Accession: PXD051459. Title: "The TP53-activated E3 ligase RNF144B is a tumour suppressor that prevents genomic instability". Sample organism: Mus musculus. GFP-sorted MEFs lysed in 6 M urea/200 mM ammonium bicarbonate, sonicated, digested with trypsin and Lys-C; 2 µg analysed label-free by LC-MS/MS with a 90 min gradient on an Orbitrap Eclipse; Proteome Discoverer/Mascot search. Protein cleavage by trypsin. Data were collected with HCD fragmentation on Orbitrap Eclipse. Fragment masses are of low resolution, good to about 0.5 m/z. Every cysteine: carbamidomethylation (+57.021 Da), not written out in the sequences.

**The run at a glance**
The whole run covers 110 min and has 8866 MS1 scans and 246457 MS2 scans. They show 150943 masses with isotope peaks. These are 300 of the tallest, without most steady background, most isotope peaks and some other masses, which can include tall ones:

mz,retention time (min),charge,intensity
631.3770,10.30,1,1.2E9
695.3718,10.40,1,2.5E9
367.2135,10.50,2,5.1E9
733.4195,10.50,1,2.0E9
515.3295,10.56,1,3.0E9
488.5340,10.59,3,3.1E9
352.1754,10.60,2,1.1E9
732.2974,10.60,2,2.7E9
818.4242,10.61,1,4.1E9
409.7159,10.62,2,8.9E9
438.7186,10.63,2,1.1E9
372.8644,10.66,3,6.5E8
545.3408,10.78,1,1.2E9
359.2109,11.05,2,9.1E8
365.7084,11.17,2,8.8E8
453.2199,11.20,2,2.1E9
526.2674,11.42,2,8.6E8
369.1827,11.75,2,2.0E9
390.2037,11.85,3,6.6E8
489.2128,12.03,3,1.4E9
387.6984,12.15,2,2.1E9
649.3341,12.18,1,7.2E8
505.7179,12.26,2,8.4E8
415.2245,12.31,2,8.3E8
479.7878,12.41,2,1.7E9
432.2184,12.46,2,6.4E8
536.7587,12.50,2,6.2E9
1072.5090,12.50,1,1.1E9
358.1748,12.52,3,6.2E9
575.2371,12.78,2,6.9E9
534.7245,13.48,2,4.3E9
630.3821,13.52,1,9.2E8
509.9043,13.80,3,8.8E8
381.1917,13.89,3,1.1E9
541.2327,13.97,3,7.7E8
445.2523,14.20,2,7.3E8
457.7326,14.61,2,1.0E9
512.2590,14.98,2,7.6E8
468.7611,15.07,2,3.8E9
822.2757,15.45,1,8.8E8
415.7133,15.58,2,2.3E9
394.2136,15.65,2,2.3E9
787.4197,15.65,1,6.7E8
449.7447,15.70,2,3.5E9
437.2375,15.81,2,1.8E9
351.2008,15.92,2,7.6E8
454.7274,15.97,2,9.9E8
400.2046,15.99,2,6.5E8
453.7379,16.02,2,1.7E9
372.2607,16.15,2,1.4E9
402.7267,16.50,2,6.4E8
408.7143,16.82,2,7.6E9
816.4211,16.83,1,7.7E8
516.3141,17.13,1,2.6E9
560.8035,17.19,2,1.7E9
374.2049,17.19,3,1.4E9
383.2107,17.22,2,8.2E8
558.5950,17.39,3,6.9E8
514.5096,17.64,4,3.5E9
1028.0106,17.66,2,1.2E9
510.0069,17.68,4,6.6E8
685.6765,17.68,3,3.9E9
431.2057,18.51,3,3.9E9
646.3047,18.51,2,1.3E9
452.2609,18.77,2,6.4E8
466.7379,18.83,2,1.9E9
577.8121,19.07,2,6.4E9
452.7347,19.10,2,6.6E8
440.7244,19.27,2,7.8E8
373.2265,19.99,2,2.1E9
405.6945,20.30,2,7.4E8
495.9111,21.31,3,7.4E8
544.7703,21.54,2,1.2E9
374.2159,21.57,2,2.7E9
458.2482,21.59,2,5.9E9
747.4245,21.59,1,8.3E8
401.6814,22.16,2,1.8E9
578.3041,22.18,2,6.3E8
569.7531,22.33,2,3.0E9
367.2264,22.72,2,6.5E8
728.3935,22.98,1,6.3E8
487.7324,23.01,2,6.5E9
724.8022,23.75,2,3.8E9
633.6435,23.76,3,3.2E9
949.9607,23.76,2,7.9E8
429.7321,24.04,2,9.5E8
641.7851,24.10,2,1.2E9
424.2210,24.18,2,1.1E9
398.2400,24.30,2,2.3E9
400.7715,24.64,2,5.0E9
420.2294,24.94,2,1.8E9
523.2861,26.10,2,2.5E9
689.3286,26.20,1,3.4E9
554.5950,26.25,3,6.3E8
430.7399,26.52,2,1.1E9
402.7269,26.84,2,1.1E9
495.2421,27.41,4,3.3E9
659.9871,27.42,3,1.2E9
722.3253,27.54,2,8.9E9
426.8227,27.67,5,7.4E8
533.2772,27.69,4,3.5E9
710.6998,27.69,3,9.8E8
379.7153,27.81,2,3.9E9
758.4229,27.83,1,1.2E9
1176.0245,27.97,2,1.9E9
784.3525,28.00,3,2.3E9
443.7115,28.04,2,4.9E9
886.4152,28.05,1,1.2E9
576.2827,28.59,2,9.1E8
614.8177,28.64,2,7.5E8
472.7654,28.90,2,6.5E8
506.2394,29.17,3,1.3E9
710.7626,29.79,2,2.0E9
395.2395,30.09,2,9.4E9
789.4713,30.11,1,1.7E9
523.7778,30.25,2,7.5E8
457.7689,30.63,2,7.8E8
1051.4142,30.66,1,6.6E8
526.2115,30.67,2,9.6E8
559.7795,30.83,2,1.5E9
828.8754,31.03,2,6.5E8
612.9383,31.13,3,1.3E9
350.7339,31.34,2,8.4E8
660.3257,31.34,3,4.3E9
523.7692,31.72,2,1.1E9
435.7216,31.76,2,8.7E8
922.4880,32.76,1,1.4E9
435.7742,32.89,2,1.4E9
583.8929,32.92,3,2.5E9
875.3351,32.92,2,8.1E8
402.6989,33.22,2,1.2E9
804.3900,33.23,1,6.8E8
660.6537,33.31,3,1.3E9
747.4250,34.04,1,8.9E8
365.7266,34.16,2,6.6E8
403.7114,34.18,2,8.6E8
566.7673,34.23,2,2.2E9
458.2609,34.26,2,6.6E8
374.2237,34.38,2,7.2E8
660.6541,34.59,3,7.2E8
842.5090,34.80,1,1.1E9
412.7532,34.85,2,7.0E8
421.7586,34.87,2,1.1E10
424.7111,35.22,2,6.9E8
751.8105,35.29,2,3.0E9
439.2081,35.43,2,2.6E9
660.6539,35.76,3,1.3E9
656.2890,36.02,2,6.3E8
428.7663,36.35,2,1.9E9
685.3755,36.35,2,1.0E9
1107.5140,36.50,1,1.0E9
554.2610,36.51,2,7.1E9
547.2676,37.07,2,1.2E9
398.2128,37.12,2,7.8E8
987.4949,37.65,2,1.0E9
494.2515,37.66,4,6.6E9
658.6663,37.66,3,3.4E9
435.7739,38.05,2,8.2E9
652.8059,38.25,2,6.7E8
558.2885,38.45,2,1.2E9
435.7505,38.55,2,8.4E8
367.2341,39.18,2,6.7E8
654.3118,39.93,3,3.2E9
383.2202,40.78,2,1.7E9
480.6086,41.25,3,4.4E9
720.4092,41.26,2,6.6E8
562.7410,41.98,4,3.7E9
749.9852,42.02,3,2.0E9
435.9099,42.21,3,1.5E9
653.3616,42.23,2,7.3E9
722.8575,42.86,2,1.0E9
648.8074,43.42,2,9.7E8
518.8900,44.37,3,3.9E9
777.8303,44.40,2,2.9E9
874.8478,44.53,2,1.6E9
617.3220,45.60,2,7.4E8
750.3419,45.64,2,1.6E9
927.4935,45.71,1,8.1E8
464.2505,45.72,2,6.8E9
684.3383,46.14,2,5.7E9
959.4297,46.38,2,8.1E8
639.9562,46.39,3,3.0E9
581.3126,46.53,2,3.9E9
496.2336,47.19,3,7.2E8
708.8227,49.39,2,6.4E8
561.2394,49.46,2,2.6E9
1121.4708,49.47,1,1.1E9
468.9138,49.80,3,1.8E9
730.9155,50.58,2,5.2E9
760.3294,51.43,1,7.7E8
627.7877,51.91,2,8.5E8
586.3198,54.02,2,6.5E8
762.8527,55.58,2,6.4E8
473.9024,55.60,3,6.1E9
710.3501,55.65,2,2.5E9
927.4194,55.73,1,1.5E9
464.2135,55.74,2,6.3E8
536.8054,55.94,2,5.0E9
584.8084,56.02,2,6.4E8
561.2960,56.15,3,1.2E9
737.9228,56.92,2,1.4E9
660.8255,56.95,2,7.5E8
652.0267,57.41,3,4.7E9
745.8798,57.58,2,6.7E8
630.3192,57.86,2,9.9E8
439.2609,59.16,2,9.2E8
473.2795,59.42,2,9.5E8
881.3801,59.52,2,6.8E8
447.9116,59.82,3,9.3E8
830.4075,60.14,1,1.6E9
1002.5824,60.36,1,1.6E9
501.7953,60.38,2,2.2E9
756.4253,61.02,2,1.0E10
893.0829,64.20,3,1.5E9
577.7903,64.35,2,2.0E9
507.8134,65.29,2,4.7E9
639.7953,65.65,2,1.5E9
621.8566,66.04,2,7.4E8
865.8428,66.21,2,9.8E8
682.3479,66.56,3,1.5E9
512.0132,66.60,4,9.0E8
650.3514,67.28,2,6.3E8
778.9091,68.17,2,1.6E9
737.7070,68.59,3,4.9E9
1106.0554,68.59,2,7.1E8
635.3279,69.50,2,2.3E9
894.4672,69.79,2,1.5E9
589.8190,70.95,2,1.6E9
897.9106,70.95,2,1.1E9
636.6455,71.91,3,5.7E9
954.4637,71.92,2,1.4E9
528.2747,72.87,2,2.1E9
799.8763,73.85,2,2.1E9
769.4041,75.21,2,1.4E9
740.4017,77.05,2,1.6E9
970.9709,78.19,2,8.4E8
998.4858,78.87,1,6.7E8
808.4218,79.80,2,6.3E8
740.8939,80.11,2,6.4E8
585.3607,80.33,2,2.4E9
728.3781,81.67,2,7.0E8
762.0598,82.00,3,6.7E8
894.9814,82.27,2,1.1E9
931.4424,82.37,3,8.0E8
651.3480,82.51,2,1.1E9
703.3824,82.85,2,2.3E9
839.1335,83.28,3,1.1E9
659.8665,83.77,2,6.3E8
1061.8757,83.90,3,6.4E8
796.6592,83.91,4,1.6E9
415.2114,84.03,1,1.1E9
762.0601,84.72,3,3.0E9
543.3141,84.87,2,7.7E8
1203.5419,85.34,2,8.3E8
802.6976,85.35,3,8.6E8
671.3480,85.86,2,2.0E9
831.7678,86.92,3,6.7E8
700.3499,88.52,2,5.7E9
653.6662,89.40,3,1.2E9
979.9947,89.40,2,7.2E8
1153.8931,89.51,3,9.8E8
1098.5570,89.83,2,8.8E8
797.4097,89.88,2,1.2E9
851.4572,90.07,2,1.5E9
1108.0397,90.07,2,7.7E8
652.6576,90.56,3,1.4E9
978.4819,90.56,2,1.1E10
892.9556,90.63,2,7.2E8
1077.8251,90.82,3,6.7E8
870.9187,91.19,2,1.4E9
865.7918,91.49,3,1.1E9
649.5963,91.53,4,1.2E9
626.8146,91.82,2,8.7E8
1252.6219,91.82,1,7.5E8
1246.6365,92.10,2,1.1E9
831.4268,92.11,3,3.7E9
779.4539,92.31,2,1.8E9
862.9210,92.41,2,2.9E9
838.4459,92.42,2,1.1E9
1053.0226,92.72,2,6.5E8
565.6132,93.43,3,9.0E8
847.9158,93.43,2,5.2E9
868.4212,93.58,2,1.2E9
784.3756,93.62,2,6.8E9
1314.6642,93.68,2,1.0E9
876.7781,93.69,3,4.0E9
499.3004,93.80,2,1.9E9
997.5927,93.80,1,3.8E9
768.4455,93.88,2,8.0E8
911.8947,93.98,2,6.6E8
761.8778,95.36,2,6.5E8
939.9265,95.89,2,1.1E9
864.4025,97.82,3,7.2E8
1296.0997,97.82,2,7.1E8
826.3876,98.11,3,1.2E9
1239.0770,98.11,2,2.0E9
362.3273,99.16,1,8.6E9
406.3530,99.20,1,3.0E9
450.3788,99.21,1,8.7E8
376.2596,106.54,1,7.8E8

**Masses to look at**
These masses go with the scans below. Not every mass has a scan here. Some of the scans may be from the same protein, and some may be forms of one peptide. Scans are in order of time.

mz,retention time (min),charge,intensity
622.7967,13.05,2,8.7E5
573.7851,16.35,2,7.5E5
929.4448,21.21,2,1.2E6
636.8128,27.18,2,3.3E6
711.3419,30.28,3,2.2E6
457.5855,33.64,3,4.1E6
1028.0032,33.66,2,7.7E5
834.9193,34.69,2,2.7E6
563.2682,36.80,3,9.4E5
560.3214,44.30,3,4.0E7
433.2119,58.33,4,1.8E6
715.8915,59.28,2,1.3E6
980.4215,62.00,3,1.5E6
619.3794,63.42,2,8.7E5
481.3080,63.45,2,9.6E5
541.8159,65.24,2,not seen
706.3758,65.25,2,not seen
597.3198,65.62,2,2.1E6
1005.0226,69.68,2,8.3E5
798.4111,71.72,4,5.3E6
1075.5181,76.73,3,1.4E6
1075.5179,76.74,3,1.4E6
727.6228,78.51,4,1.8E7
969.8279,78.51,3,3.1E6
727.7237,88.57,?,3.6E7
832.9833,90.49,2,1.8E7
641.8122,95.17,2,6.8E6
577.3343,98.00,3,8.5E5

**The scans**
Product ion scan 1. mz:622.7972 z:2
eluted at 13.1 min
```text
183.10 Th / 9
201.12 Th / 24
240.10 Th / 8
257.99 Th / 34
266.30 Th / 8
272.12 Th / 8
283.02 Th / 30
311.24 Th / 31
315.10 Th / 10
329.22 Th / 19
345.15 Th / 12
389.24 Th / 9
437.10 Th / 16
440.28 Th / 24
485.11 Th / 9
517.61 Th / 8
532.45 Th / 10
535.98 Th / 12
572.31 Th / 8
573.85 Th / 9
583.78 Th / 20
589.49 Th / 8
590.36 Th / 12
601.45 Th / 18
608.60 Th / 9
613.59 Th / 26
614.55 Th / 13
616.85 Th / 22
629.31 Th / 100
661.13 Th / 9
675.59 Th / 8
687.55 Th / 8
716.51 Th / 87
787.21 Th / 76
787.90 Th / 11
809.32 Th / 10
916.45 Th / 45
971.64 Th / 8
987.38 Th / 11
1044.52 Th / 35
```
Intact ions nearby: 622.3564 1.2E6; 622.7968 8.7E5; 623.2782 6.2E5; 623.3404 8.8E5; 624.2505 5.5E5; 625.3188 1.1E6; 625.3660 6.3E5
Peptide call: EAGAEASPSGAAAR
How sure: 99%
Annotated peaks:
ion	m/z
b2-H2O	183.10
b2	201.12
b3-H2O	240.10
b3	257.99
b4-H2O	311.24
y7^2	315.10
b4	329.22
b5-H2O	440.28
y6	532.45
y7	629.31
y8	716.51
y9	787.21
y10	916.45
a12	971.64
y11	987.38
y12	1044.52

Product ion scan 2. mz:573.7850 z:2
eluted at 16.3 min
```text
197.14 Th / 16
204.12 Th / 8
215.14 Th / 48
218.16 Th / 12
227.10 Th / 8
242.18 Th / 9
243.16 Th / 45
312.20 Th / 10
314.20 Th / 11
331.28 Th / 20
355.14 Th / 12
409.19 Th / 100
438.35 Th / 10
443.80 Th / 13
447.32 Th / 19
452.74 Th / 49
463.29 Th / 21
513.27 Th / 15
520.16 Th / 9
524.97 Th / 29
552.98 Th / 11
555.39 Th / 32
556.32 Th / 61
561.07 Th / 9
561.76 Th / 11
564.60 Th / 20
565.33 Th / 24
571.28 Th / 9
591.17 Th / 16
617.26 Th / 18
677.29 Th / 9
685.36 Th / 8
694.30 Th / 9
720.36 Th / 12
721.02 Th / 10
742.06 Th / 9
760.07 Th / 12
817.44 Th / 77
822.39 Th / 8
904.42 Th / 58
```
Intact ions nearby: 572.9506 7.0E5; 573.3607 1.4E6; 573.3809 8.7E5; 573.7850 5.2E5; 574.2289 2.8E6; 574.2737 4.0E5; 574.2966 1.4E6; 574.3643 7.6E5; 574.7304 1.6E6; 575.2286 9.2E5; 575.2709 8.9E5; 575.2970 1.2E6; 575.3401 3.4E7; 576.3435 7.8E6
Peptide call: ELSPEQSTAGK
How sure: 99%
Annotated peaks:
ion	m/z
y2	204.12
a2	215.14
b2	243.16
b3-H2O	312.20
b4-H2O or y8^2	409.19
y9^2	452.74
y5	463.29
b5	556.32
y7	720.36
y8	817.44
y9	904.42

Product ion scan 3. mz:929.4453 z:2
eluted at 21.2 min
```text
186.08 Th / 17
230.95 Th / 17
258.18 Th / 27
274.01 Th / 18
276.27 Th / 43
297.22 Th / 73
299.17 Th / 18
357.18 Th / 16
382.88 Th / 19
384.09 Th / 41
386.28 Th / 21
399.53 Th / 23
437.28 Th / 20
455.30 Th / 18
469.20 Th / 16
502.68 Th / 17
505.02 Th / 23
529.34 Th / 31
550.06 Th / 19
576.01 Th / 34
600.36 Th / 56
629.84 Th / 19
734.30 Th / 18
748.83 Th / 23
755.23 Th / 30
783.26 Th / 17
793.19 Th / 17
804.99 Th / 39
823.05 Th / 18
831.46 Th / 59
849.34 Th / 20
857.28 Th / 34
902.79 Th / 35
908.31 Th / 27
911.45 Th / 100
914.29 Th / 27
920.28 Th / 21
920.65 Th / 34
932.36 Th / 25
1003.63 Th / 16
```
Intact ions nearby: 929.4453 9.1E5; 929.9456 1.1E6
Peptide call: PAQSASSPEATSGSAGPVEK
How sure: 90%
Annotated peaks:
ion	m/z
y2-H2O	258.18
y2	276.27
b3	297.22
y3-H2O	357.18
b4	384.09
b5-H2O	437.28
b5	455.30
y5	529.34
y6	600.36
y9	831.46
precursor-H2O^2	920.65
y10	932.36
y11	1003.63

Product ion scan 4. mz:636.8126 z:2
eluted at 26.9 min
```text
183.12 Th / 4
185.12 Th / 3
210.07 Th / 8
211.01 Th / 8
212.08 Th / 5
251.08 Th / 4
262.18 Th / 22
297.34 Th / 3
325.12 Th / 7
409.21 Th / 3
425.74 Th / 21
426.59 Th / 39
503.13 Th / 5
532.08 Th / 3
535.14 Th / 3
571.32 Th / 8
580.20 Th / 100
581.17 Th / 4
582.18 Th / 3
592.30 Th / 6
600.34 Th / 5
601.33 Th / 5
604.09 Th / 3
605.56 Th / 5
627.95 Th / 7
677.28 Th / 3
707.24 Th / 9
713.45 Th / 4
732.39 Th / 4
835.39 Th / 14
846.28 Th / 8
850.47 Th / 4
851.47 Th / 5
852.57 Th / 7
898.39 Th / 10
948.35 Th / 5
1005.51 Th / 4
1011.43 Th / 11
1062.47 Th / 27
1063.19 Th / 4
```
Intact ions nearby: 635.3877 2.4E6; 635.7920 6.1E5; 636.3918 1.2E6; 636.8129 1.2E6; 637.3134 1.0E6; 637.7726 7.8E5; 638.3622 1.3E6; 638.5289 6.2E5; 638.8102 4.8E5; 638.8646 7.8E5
Peptide call: IPGGLQDSQDSR
How sure: 99%
Annotated peaks:
ion	m/z
a2	183.12
b3-NH3	251.08
y2	262.18
b4	325.12
y9^2	503.13
y11-H2O^2	571.32
y11^2	580.20
y5	592.30
precursor-H2O^2	627.95
y6	707.24
y7	835.39
y8	948.35
y9	1005.51
b10	1011.43
y10	1062.47

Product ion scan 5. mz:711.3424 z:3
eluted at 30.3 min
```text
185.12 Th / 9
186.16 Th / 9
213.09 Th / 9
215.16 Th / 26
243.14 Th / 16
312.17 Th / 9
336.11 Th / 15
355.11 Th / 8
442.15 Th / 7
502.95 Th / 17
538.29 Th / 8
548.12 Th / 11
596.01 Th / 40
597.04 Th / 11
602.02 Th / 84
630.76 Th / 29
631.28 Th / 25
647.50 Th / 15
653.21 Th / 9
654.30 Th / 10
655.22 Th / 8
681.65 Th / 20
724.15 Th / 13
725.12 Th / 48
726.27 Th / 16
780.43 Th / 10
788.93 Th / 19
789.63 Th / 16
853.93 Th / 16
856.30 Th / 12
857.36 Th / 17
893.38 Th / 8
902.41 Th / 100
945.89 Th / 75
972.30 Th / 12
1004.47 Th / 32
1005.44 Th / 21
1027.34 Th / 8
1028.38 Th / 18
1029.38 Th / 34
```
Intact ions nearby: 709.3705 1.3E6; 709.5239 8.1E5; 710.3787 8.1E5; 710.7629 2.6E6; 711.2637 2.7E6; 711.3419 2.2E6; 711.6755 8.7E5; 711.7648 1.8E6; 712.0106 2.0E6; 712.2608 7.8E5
Peptide call: ELSPEQSTAGKPSDGSSALDR
How sure: 90%
Annotated peaks:
ion	m/z
a2	215.16
b2	243.14
b3-H2O	312.17
y10^2	502.95
b5-H2O	538.29
y18^3	602.02
y13^2 or y19^3	630.76
y14^2	681.65
y15^2	725.12
y16^2	788.93
y18^2	902.41
y19^2	945.89
y10	1004.47
y10 13C	1005.44

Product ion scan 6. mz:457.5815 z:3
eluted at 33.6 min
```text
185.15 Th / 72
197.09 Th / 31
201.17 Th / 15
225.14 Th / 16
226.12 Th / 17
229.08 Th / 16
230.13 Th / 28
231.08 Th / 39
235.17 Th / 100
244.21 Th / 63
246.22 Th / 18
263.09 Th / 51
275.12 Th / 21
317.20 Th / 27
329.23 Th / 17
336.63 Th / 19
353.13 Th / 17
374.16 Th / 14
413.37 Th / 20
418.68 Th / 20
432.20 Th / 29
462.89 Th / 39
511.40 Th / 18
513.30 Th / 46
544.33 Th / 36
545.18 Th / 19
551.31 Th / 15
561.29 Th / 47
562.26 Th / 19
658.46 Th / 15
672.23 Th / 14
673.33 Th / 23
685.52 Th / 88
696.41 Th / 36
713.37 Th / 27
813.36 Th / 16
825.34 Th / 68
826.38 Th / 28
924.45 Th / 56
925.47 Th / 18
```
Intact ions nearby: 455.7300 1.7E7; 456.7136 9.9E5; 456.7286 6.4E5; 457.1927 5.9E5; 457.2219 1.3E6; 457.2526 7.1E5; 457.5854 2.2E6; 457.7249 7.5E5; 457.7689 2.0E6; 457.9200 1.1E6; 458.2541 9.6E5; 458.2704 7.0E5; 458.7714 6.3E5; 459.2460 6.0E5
Peptide call: RLQDAELDSVPK
How sure: 90%
Annotated peaks:
ion	m/z
y2-H2O	226.12
y2	244.21
b4	513.30
y10^2	551.31
y6	658.46
b6	713.37

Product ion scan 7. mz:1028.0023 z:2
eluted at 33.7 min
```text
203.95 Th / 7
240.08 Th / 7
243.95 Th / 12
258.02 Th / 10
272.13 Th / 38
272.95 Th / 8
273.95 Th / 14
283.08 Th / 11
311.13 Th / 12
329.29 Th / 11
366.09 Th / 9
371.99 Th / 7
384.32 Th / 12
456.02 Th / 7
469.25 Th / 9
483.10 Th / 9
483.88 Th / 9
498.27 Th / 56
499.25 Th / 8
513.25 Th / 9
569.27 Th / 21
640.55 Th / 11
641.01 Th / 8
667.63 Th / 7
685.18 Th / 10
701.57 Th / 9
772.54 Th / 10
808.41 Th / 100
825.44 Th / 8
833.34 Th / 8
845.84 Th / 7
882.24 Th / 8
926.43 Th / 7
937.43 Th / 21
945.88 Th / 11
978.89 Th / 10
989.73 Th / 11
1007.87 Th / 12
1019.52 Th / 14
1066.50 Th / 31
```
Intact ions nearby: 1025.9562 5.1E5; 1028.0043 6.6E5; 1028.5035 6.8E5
Peptide call: AVSAATTTSAQEEPAAAPEPR
How sure: 90%
Annotated peaks:
ion	m/z
b3-H2O	240.08
b3	258.02
y2	272.13
b4-H2O	311.13
b4	329.29
b6-H2O	483.10
y4	498.27
y4 13C	499.25
y5	569.27
y8	808.41
a10	833.34
y9	937.43
y10	1066.50

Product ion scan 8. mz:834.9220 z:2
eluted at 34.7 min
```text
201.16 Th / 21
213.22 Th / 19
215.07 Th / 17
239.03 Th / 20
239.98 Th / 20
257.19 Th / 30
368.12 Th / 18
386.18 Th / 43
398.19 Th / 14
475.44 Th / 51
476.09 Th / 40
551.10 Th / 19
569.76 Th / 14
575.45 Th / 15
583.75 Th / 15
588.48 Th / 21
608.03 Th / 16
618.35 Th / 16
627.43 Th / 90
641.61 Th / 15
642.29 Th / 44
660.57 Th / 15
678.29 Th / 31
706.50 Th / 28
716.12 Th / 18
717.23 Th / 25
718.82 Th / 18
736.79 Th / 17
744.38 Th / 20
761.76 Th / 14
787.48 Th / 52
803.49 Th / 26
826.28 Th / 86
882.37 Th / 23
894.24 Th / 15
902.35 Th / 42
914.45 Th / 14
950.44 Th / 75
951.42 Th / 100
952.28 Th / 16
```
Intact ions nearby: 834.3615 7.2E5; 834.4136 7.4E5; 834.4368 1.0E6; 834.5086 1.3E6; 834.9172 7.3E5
Peptide call: KQEPVGQDCPELLR
How sure: 90%
Annotated peaks:
ion	m/z
b2-H2O	239.03
b2-NH3	239.98
b2	257.19
b3-H2O	368.12
b3	386.18
y5	627.43
y11^2	642.29
y6	787.48
precursor-H2O^2	826.28
b8	882.37
y7	902.35

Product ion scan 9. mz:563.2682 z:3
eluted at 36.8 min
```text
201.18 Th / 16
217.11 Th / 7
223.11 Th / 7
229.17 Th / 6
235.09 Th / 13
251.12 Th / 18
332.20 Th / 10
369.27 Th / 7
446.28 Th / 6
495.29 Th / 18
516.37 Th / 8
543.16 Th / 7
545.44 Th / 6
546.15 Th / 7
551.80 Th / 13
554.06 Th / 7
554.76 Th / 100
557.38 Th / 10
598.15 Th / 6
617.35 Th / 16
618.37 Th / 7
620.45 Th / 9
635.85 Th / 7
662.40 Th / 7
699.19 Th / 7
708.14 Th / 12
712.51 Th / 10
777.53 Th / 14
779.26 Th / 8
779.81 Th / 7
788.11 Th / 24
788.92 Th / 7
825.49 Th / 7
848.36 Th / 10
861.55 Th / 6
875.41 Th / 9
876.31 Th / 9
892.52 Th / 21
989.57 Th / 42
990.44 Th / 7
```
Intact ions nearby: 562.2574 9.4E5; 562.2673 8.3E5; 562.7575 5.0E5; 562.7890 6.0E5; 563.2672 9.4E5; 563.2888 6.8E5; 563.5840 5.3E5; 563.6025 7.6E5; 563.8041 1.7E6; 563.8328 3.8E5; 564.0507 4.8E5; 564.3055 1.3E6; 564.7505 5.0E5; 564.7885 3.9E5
Peptide call: ICADHTETVNQIMR
How sure: 65%
Annotated peaks:
ion	m/z
y9^2	546.15
precursor-H2O^3	557.38
y12^2	708.14
y13^2	788.11
y7	861.55

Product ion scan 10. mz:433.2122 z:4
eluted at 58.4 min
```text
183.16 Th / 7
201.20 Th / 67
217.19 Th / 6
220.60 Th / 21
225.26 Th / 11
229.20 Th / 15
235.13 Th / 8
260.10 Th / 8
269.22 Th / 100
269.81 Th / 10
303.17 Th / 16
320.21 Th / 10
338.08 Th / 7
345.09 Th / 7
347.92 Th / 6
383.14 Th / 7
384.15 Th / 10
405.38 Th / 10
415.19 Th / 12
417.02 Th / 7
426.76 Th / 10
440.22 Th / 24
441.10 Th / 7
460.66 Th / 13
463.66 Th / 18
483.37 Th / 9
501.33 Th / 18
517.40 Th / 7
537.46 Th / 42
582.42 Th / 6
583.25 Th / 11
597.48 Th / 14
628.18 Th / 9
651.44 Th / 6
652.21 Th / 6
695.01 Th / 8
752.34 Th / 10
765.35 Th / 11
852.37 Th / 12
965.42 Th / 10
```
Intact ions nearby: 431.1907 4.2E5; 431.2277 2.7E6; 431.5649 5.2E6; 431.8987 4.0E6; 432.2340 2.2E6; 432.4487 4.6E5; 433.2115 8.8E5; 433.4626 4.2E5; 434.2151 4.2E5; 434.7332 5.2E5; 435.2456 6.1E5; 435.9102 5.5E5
Peptide call: DLLSHMLHMDPHQR
How sure: 99%
Annotated peaks:
ion	m/z
a2	201.20
y3^2	220.60
b2	229.20
y4^2	269.22
y2	303.17
y3	440.22
y3 13C	441.10
y7^2	460.66
y11^3	463.66
y12^3	501.33
y8^2	517.40
y4	537.46
y9^2	583.25
b10^2	597.48
y10^2	651.44
y5	652.21
y11^2	695.01
y6-H2O	765.35

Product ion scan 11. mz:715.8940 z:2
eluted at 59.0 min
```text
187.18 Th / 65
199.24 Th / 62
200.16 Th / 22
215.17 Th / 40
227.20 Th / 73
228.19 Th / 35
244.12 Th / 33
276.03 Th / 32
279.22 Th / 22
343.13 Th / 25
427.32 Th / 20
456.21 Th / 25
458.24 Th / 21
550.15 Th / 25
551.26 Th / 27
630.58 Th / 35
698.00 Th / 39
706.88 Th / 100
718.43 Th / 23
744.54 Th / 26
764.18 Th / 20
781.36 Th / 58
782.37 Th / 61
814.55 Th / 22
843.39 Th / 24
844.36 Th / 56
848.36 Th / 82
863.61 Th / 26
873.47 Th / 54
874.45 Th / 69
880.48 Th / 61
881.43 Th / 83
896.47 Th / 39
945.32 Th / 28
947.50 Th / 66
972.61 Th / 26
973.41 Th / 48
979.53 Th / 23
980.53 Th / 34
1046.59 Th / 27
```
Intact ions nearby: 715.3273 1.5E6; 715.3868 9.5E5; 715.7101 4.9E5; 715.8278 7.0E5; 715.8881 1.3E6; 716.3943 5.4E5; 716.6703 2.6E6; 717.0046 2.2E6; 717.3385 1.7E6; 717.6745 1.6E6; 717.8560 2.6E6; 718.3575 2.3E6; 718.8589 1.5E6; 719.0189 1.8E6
Peptide call: no confident match

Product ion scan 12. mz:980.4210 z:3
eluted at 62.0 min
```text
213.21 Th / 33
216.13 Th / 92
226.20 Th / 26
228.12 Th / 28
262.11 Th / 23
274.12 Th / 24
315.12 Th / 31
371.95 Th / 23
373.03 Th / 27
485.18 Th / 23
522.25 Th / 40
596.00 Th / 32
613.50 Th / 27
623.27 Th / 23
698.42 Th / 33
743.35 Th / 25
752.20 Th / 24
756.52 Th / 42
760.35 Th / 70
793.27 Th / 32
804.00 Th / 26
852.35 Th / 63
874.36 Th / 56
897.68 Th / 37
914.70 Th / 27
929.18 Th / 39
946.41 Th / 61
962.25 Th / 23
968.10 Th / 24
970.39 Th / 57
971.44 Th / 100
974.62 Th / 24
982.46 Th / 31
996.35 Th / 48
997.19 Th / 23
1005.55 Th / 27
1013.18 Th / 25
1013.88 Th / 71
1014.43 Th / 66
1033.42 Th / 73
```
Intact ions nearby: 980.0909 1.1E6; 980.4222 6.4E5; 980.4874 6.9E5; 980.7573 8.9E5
Peptide call: SQVSEGPVEPSNWNQNSQSMETEMDK via the M+1 peak
How sure: 85%
Annotated peaks:
ion	m/z
b2	216.13
y2	262.11
b3	315.12
y4	522.25
y5	623.27
y6	752.20
b14^2	756.52
y8	970.39
y17^2	1013.88

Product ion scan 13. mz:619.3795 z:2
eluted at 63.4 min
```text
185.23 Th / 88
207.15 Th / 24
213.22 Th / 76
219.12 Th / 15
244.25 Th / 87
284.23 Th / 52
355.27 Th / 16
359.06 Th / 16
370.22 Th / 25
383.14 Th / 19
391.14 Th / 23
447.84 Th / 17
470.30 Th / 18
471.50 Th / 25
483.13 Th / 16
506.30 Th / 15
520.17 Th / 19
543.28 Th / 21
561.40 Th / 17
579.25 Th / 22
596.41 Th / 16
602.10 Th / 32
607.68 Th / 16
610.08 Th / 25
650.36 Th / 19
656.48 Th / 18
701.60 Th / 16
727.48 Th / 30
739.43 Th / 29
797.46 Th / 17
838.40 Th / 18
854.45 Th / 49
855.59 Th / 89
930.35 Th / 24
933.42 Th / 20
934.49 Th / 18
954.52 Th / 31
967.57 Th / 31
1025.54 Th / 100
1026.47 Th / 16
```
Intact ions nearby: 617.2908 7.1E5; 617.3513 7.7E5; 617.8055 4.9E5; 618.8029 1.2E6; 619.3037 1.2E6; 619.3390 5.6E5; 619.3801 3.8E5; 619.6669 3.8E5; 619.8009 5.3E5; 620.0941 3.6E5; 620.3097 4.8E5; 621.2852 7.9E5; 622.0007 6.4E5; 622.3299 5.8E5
Peptide call: IVAVQAIIADPK
How sure: 99%
Annotated peaks:
ion	m/z
a2	185.23
b2	213.22
y2	244.25
b3	284.23
a4 or y7-H2O^2	355.27
y3	359.06
b4	383.14
y5	543.28
y6	656.48
y7	727.48
y8-NH3	838.40
y8	855.59
y9	954.52
y10	1025.54
y10 13C	1026.47

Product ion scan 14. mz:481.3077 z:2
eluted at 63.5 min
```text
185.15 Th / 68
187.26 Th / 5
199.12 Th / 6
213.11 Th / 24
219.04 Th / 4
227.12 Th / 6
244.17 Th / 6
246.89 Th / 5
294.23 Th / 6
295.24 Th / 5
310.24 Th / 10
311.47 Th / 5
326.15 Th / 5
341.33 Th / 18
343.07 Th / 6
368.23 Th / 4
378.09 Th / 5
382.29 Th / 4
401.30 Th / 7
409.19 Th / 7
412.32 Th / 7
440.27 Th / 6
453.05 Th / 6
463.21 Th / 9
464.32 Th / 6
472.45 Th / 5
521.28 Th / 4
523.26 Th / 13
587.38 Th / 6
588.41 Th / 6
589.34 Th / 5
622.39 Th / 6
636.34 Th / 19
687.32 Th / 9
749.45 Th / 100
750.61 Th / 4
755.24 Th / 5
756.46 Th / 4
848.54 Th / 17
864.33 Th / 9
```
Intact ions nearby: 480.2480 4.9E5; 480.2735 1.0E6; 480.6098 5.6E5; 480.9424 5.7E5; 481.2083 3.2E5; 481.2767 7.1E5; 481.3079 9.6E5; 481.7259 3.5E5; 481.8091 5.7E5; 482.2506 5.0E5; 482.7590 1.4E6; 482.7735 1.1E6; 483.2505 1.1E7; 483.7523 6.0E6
Peptide call: LVLLNVYK
How sure: 99%
Annotated peaks:
ion	m/z
a2	185.15
b2	213.11
y2	310.24
b3	326.15
y3	409.19
precursor-H2O^2	472.45
y4	523.26
y5	636.34
y6	749.45
y6 13C	750.61
y7	848.54

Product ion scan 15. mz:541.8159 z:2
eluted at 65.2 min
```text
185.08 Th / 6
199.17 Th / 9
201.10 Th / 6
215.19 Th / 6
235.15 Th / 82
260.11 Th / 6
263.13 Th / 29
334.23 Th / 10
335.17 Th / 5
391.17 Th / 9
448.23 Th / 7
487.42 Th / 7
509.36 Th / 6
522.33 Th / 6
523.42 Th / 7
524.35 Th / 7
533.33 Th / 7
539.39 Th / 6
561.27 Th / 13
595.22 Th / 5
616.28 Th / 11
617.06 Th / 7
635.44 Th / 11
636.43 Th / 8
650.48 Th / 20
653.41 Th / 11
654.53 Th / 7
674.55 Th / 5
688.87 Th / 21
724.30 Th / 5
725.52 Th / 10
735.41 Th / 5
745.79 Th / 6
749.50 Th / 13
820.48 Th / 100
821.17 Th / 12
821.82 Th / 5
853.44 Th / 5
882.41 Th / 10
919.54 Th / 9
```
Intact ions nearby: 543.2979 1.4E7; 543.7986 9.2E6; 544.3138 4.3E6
Peptide call: YVAVYNLIK
How sure: 99%
Annotated peaks:
ion	m/z
a2	235.15
y2	260.11
b2	263.13
b3	334.23
y4	487.42
y5	650.48
y6	749.50
y7	820.48
y8 or b8-NH3	919.54

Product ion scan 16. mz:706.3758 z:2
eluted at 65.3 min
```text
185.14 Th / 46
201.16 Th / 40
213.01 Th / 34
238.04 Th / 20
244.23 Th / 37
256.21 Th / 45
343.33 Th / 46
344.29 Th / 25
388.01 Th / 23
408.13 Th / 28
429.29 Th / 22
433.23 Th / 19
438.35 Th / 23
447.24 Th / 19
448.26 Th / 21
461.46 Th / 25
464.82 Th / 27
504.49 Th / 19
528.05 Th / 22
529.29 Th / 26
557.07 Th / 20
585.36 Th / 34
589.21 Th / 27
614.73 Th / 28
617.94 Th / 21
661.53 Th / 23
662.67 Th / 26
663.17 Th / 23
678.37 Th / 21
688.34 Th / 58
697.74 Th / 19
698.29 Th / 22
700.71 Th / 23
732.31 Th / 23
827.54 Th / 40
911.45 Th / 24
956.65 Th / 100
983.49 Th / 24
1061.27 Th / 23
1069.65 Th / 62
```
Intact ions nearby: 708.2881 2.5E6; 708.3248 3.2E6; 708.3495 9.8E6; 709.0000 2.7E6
Peptide call: SPASIEELRPLEA
How sure: 99%
Annotated peaks:
ion	m/z
b2	185.14
y2-H2O	201.16
b3	256.21
b4	343.33
y4	429.29
b5-H2O	438.35
y5 or b6	585.36
y12^2	663.17
precursor-H2O^2	697.74
y7	827.54
y8	956.65
b9	983.49
y9	1069.65

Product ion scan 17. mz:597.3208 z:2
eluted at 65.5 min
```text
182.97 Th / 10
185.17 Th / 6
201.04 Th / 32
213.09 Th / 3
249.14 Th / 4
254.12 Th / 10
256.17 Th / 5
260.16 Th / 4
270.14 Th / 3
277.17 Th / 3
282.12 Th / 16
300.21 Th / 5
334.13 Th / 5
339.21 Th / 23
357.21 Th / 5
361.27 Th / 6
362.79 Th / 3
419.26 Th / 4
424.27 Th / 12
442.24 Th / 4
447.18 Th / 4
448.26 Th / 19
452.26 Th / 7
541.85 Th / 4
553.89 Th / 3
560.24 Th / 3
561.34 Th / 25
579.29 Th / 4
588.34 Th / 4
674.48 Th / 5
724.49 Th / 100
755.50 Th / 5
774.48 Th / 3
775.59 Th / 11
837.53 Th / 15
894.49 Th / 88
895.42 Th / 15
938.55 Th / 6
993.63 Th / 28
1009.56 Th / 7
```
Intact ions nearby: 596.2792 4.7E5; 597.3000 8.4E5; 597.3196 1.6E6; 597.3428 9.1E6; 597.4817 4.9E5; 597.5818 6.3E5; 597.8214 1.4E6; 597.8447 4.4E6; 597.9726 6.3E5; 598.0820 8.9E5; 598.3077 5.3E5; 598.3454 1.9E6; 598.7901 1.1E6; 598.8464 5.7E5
Peptide call: SPAYTLVWTR
How sure: 90%
Annotated peaks:
ion	m/z
b2	185.17
b3	256.17
b4	419.26
y9^2	553.89
y4	561.34
precursor-H2O^2	588.34
y5	674.48
y6	775.59
y7	938.55
y8	1009.56

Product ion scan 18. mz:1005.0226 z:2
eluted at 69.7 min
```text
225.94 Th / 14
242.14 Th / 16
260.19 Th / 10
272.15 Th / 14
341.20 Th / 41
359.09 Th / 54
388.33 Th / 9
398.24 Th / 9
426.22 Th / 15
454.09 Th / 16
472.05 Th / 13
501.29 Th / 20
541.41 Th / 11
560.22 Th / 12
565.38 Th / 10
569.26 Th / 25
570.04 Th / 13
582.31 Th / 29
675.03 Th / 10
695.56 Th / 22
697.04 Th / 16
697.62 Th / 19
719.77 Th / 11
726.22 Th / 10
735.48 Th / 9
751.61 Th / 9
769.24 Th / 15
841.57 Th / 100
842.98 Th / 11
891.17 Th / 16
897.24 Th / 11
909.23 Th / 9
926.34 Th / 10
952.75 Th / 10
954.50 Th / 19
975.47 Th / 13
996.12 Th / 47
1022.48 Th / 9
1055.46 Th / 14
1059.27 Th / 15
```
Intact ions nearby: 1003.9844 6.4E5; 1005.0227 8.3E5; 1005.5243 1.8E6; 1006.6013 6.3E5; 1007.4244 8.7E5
Peptide call: (pyro)-QCSLKPTQEIPQDLQIK
How sure: 99%
Annotated peaks:
ion	m/z
y2-H2O	242.14
y2	260.19
b2	272.15
b3-H2O	341.20
b3	359.09
y3	388.33
b4-H2O	454.09
b4	472.05
y4	501.29
b5-H2O	582.31
y7	841.57
b8	926.34
y8	954.50
precursor-H2O^2	996.12
b9	1055.46

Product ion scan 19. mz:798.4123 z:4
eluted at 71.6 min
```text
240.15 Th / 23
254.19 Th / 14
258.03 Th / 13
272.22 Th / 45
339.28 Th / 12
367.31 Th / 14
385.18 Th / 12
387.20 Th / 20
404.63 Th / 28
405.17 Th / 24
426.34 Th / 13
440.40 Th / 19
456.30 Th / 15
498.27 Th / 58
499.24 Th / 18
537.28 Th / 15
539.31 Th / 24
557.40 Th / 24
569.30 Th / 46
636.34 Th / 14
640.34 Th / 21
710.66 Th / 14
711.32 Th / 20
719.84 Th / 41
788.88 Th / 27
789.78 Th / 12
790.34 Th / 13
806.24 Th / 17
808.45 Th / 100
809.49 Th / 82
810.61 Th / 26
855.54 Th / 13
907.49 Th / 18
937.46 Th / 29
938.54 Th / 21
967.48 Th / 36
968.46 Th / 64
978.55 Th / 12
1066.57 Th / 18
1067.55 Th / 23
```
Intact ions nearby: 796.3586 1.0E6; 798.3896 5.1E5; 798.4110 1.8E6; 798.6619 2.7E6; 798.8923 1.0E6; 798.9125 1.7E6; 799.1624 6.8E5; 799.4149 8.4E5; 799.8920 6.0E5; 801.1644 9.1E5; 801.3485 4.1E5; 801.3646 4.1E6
Relative to scan 7, this peptide measures about 1135.63 Da heavier. Shared peaks include scan 7's y2, y4, y5, y8, y9 and y10.
Peptide call: AVTIATPATAAPAAVSAATTTSAQEEPAAAPEPR
How sure: 90%
Annotated peaks:
ion	m/z
b3-H2O or y2-H2O	254.19
y2	272.22
b4-H2O	367.31
b4	385.18
b5	456.30
y4	498.27
y4 13C	499.24
b6-H2O	539.31
b6	557.40
y5	569.30
b7-H2O	636.34
y6	640.34
y7	711.32
y8-H2O	790.34
y8	808.45
y9	937.46
y9 13C	938.54
b11	968.46
y10	1066.57

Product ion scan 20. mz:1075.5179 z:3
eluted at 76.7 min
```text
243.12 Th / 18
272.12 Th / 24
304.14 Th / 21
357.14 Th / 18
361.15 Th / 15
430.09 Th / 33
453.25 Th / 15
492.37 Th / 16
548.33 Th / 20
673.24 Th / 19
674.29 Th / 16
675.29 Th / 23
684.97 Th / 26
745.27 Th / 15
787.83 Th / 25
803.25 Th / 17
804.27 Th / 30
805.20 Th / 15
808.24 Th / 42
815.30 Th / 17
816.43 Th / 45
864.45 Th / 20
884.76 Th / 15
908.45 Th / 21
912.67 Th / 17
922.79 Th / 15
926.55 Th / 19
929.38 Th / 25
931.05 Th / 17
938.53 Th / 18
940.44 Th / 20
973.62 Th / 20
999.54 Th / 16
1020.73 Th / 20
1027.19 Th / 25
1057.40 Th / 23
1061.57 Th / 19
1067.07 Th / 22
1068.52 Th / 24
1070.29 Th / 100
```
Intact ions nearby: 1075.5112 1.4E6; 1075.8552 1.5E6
Peptide call: CLRPEELTNQMNQIEISVQHEQLEER via the M+1 peak
How sure: 25%
Other contenders: CLRPEELTN(deam)QMNQIEISVQHEQLEER (prob. 25%); CLRPEELTNQMN(deam)QIEISVQHEQLEER (prob. 15%); CLRPEELTNQMNQ(deam)IEISVQHEQLEER (prob. 5%)
Annotated peaks for the leading candidate:
ion	m/z
y2	304.14
b3	430.09
y6	803.25
b13^2	808.24
b14^2	864.45
y15^2	926.55
b15^2	929.38
y7	940.44
b8	999.54
y8	1068.52

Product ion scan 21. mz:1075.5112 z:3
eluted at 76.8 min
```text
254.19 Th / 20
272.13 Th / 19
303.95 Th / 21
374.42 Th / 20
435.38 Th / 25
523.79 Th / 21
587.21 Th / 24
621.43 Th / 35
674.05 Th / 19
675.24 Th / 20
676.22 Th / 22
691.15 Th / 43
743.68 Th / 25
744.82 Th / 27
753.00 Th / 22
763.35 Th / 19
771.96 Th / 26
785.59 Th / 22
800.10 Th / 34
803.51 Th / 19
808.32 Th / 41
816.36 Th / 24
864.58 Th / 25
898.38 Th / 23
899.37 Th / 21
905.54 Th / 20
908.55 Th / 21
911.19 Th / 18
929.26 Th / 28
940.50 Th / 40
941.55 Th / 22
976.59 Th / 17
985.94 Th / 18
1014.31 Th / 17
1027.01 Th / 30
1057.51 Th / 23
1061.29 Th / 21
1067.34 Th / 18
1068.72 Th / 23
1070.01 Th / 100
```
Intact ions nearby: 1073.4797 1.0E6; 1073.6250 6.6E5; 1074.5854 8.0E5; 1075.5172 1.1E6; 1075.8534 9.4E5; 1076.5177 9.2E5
Peptide call: CLRPEELTNQMN(deam)QIEISVQHEQLEER
How sure: 45%
Other contenders: CLRPEELTNQMNQ(deam)IEISVQHEQLEER (prob. 20%); CLRPEELTN(deam)QMNQIEISVQHEQLEER (prob. 15%); CLRPEELTNQ(deam)MNQIEISVQHEQLEER (prob. 5%)
The peaks do not settle the modification site.
Annotated peaks for the leading candidate:
ion	m/z
b10^2	621.43
y6	803.51
b13^2 or b20^3	808.32
b7	898.38
y7	940.50
y7 13C	941.55
b16^2	985.94
y8	1068.72

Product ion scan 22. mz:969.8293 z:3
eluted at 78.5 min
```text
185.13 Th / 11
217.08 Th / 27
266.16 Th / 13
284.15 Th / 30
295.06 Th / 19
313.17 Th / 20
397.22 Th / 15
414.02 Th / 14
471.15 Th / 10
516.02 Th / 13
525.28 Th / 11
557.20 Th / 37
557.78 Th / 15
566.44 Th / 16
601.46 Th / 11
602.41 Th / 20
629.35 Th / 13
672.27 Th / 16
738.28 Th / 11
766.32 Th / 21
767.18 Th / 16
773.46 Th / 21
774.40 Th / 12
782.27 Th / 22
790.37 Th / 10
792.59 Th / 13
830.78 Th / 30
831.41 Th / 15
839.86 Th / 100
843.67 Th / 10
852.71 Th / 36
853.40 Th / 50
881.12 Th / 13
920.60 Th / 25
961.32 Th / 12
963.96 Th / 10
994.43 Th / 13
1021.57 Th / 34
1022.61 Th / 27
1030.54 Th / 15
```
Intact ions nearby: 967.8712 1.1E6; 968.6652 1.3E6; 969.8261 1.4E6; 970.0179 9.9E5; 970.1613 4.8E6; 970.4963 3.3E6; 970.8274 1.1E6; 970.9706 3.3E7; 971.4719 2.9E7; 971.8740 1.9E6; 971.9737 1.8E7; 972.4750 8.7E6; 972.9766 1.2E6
Peptide call: PFGTLLHTYTVPSQTGGETFTFQIHK
How sure: 99%
Annotated peaks:
ion	m/z
a2	217.08
y2-H2O	266.16
y2	284.15
y3	397.22
b9^2 or b5	516.02
y4	525.28
b10^2	566.44
b6	629.35
y5	672.27
b7	766.32
y6	773.46
y6 13C	774.40
y15^2	839.86
y7	920.60
precursor-H2O^3	963.96
b19^2	994.43
y8	1021.57
y8 13C	1022.61
b9	1030.54

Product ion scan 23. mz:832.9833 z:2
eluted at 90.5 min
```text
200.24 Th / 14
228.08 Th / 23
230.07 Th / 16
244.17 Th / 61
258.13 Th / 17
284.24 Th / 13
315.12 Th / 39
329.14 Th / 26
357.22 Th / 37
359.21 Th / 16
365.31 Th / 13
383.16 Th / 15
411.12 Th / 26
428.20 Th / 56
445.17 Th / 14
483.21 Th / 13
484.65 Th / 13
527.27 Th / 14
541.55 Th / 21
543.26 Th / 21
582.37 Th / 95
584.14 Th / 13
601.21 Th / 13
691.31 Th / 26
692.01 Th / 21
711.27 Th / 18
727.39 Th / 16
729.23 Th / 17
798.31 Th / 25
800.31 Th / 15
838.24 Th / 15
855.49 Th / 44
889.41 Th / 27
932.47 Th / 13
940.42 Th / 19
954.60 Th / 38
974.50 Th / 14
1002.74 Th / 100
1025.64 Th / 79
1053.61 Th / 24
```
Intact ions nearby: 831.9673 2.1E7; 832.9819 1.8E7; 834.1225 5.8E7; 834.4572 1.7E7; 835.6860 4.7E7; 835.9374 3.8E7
Compared with scan 13, this peptide measures about 427.21 Da heavier. Shared peaks include that scan's y2, y3, y5, y7, y8, y9 and y10. Shifted by that mass: scan 13's b3 to 711.27 (b7 here).
Peptide call: INEAIVAVQAIIADPK
How sure: 99%
Annotated peaks:
ion	m/z
a2	200.24
b2	228.08
y2	244.17
a3	329.14
b3	357.22
y3	359.21
b4-NH3	411.12
b4	428.20
y5	543.26
b7	711.27
y7	727.39
y8	855.49
y9	954.60
y10	1025.64

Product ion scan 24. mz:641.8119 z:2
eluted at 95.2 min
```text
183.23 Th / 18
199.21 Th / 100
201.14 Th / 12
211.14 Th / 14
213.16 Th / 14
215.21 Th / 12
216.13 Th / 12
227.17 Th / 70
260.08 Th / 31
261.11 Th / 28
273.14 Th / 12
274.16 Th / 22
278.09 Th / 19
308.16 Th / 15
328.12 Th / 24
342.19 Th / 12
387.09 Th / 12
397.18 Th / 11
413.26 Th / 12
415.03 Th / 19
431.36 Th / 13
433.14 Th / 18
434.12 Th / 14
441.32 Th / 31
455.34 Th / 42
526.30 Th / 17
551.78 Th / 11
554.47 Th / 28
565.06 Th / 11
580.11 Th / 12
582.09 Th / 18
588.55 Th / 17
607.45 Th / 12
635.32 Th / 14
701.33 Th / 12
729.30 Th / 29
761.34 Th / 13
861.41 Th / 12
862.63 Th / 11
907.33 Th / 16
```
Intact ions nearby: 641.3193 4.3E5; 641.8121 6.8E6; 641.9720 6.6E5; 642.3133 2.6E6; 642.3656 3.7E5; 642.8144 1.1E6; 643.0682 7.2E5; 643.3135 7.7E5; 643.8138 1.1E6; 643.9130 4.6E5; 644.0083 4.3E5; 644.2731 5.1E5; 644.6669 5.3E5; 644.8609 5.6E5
Peptide call: LILDVFCGSQM
How sure: 99%
Annotated peaks:
ion	m/z
a2	199.21
b2	227.17
y2-H2O	260.08
y2	278.09
b4	455.34
b5	554.47
y5	582.09
b6	701.33
y6	729.30
b7	861.41

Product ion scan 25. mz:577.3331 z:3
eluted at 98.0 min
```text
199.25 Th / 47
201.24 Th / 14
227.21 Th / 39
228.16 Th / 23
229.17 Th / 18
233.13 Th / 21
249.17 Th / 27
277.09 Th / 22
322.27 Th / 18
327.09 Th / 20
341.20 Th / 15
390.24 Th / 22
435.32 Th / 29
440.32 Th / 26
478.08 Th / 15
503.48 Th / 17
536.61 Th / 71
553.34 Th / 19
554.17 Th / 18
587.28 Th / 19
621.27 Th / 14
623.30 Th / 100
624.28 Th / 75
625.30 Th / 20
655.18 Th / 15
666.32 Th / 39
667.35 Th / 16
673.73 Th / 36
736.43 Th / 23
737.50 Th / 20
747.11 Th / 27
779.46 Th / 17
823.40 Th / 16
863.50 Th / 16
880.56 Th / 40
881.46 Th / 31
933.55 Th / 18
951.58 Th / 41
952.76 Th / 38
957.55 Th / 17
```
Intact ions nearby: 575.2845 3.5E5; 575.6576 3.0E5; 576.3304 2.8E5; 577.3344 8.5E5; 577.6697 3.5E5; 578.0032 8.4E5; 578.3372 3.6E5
Peptide call: ILLYYIAGSLSTLFR
How sure: 99%
Annotated peaks:
ion	m/z
a2	199.25
b2	227.21
y2	322.27
y3	435.32
b4	503.48
y5	623.30
b5	666.32
b5 13C	667.35
y6	736.43
b6	779.46
y7	823.40
y8-NH3	863.50
y8	880.56
y9-H2O	933.55
y9	951.58

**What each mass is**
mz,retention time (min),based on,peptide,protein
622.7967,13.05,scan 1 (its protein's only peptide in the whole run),EAGAEASPSGAAAR,Edrf1 (rests on one peptide)
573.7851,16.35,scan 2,ELSPEQSTAGK,Gnl3
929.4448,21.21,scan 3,PAQSASSPEATSGSAGPVEK,Nsd3
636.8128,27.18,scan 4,IPGGLQDSQDSR,Ylpm1
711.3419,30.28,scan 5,ELSPEQSTAGKPSDGSSALDR,Gnl3
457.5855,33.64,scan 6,RLQDAELDSVPK,Snap29
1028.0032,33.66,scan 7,AVSAATTTSAQEEPAAAPEPR,Srrm1
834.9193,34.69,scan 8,KQEPVGQDCPELLR,Mlkl
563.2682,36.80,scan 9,ICADHTETVNQIMR (uncertain),"Ttk, if the peptide is right"
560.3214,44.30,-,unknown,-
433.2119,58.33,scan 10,DLLSHMLHMDPHQR,Rps6ka6
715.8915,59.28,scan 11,unknown,-
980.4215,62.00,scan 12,SQVSEGPVEPSNWNQNSQSMETEMDK via the M+1 peak,Ylpm1
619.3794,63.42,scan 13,IVAVQAIIADPK,RTRAF
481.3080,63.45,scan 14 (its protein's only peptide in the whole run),LVLLNVYK,Mettl6 (rests on one peptide)
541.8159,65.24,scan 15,YVAVYNLIK,Usp8
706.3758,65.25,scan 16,SPASIEELRPLEA,Gnl3
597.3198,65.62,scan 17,SPAYTLVWTR,Hspg2
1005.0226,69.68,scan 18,(pyro)-QCSLKPTQEIPQDLQIK,Mlkl
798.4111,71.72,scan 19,AVTIATPATAAPAAVSAATTTSAQEEPAAAPEPR,Srrm1
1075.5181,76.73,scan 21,CLRPEELTNQMN(deam)QIEISVQHEQLEER (site uncertain),Hat1
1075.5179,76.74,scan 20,CLRPEELTNQMNQIEISVQHEQLEER via the M+1 peak (only a guess),"Hat1, if the peptide is right"
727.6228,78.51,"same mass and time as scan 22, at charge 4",PFGTLLHTYTVPSQTGGETFTFQIHK,Hat1
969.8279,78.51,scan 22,PFGTLLHTYTVPSQTGGETFTFQIHK,Hat1
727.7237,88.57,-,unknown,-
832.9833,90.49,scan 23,INEAIVAVQAIIADPK,RTRAF
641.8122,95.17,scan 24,LILDVFCGSQM,G6pdx
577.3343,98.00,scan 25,ILLYYIAGSLSTLFR,Hat1

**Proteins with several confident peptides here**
- Scans 2, 5 and 16: 3 peptides of Guanine nucleotide-binding protein-like 3 (Gnl3, Q8CI11). These scans cover residues 319-331 and 503-523 of its 538 residues.
- Scans 4 and 12: 2 peptides of YLP motif-containing protein 1 (Ylpm1, D3YWX2). These scans cover residues 911-936 and 1089-1100 of its 2139 residues.
- Scans 7 and 19: 2 peptides of Serine/arginine repetitive matrix protein 1 (Srrm1, Q52KI8). These scans cover residues 877-910 of its 946 residues.
- Scans 8 and 18: 2 peptides of Mixed lineage kinase domain-like protein (Mlkl, Q9D2Y4). These scans cover residues 168-184 and 416-429 of its 472 residues.
- Scans 13 and 23: 2 peptides of RNA transcription, translation and transport factor protein (RTRAF, Q9CQE8). These scans cover residues 219-234 of its 244 residues.
- Scans 21, 22 and 25: 3 peptides of Histone acetyltransferase type B catalytic subunit (Hat1, Q8BY71). These scans cover residues 71-85, 135-160 and 373-398 of its 416 residues. Scan 20 may belong here too.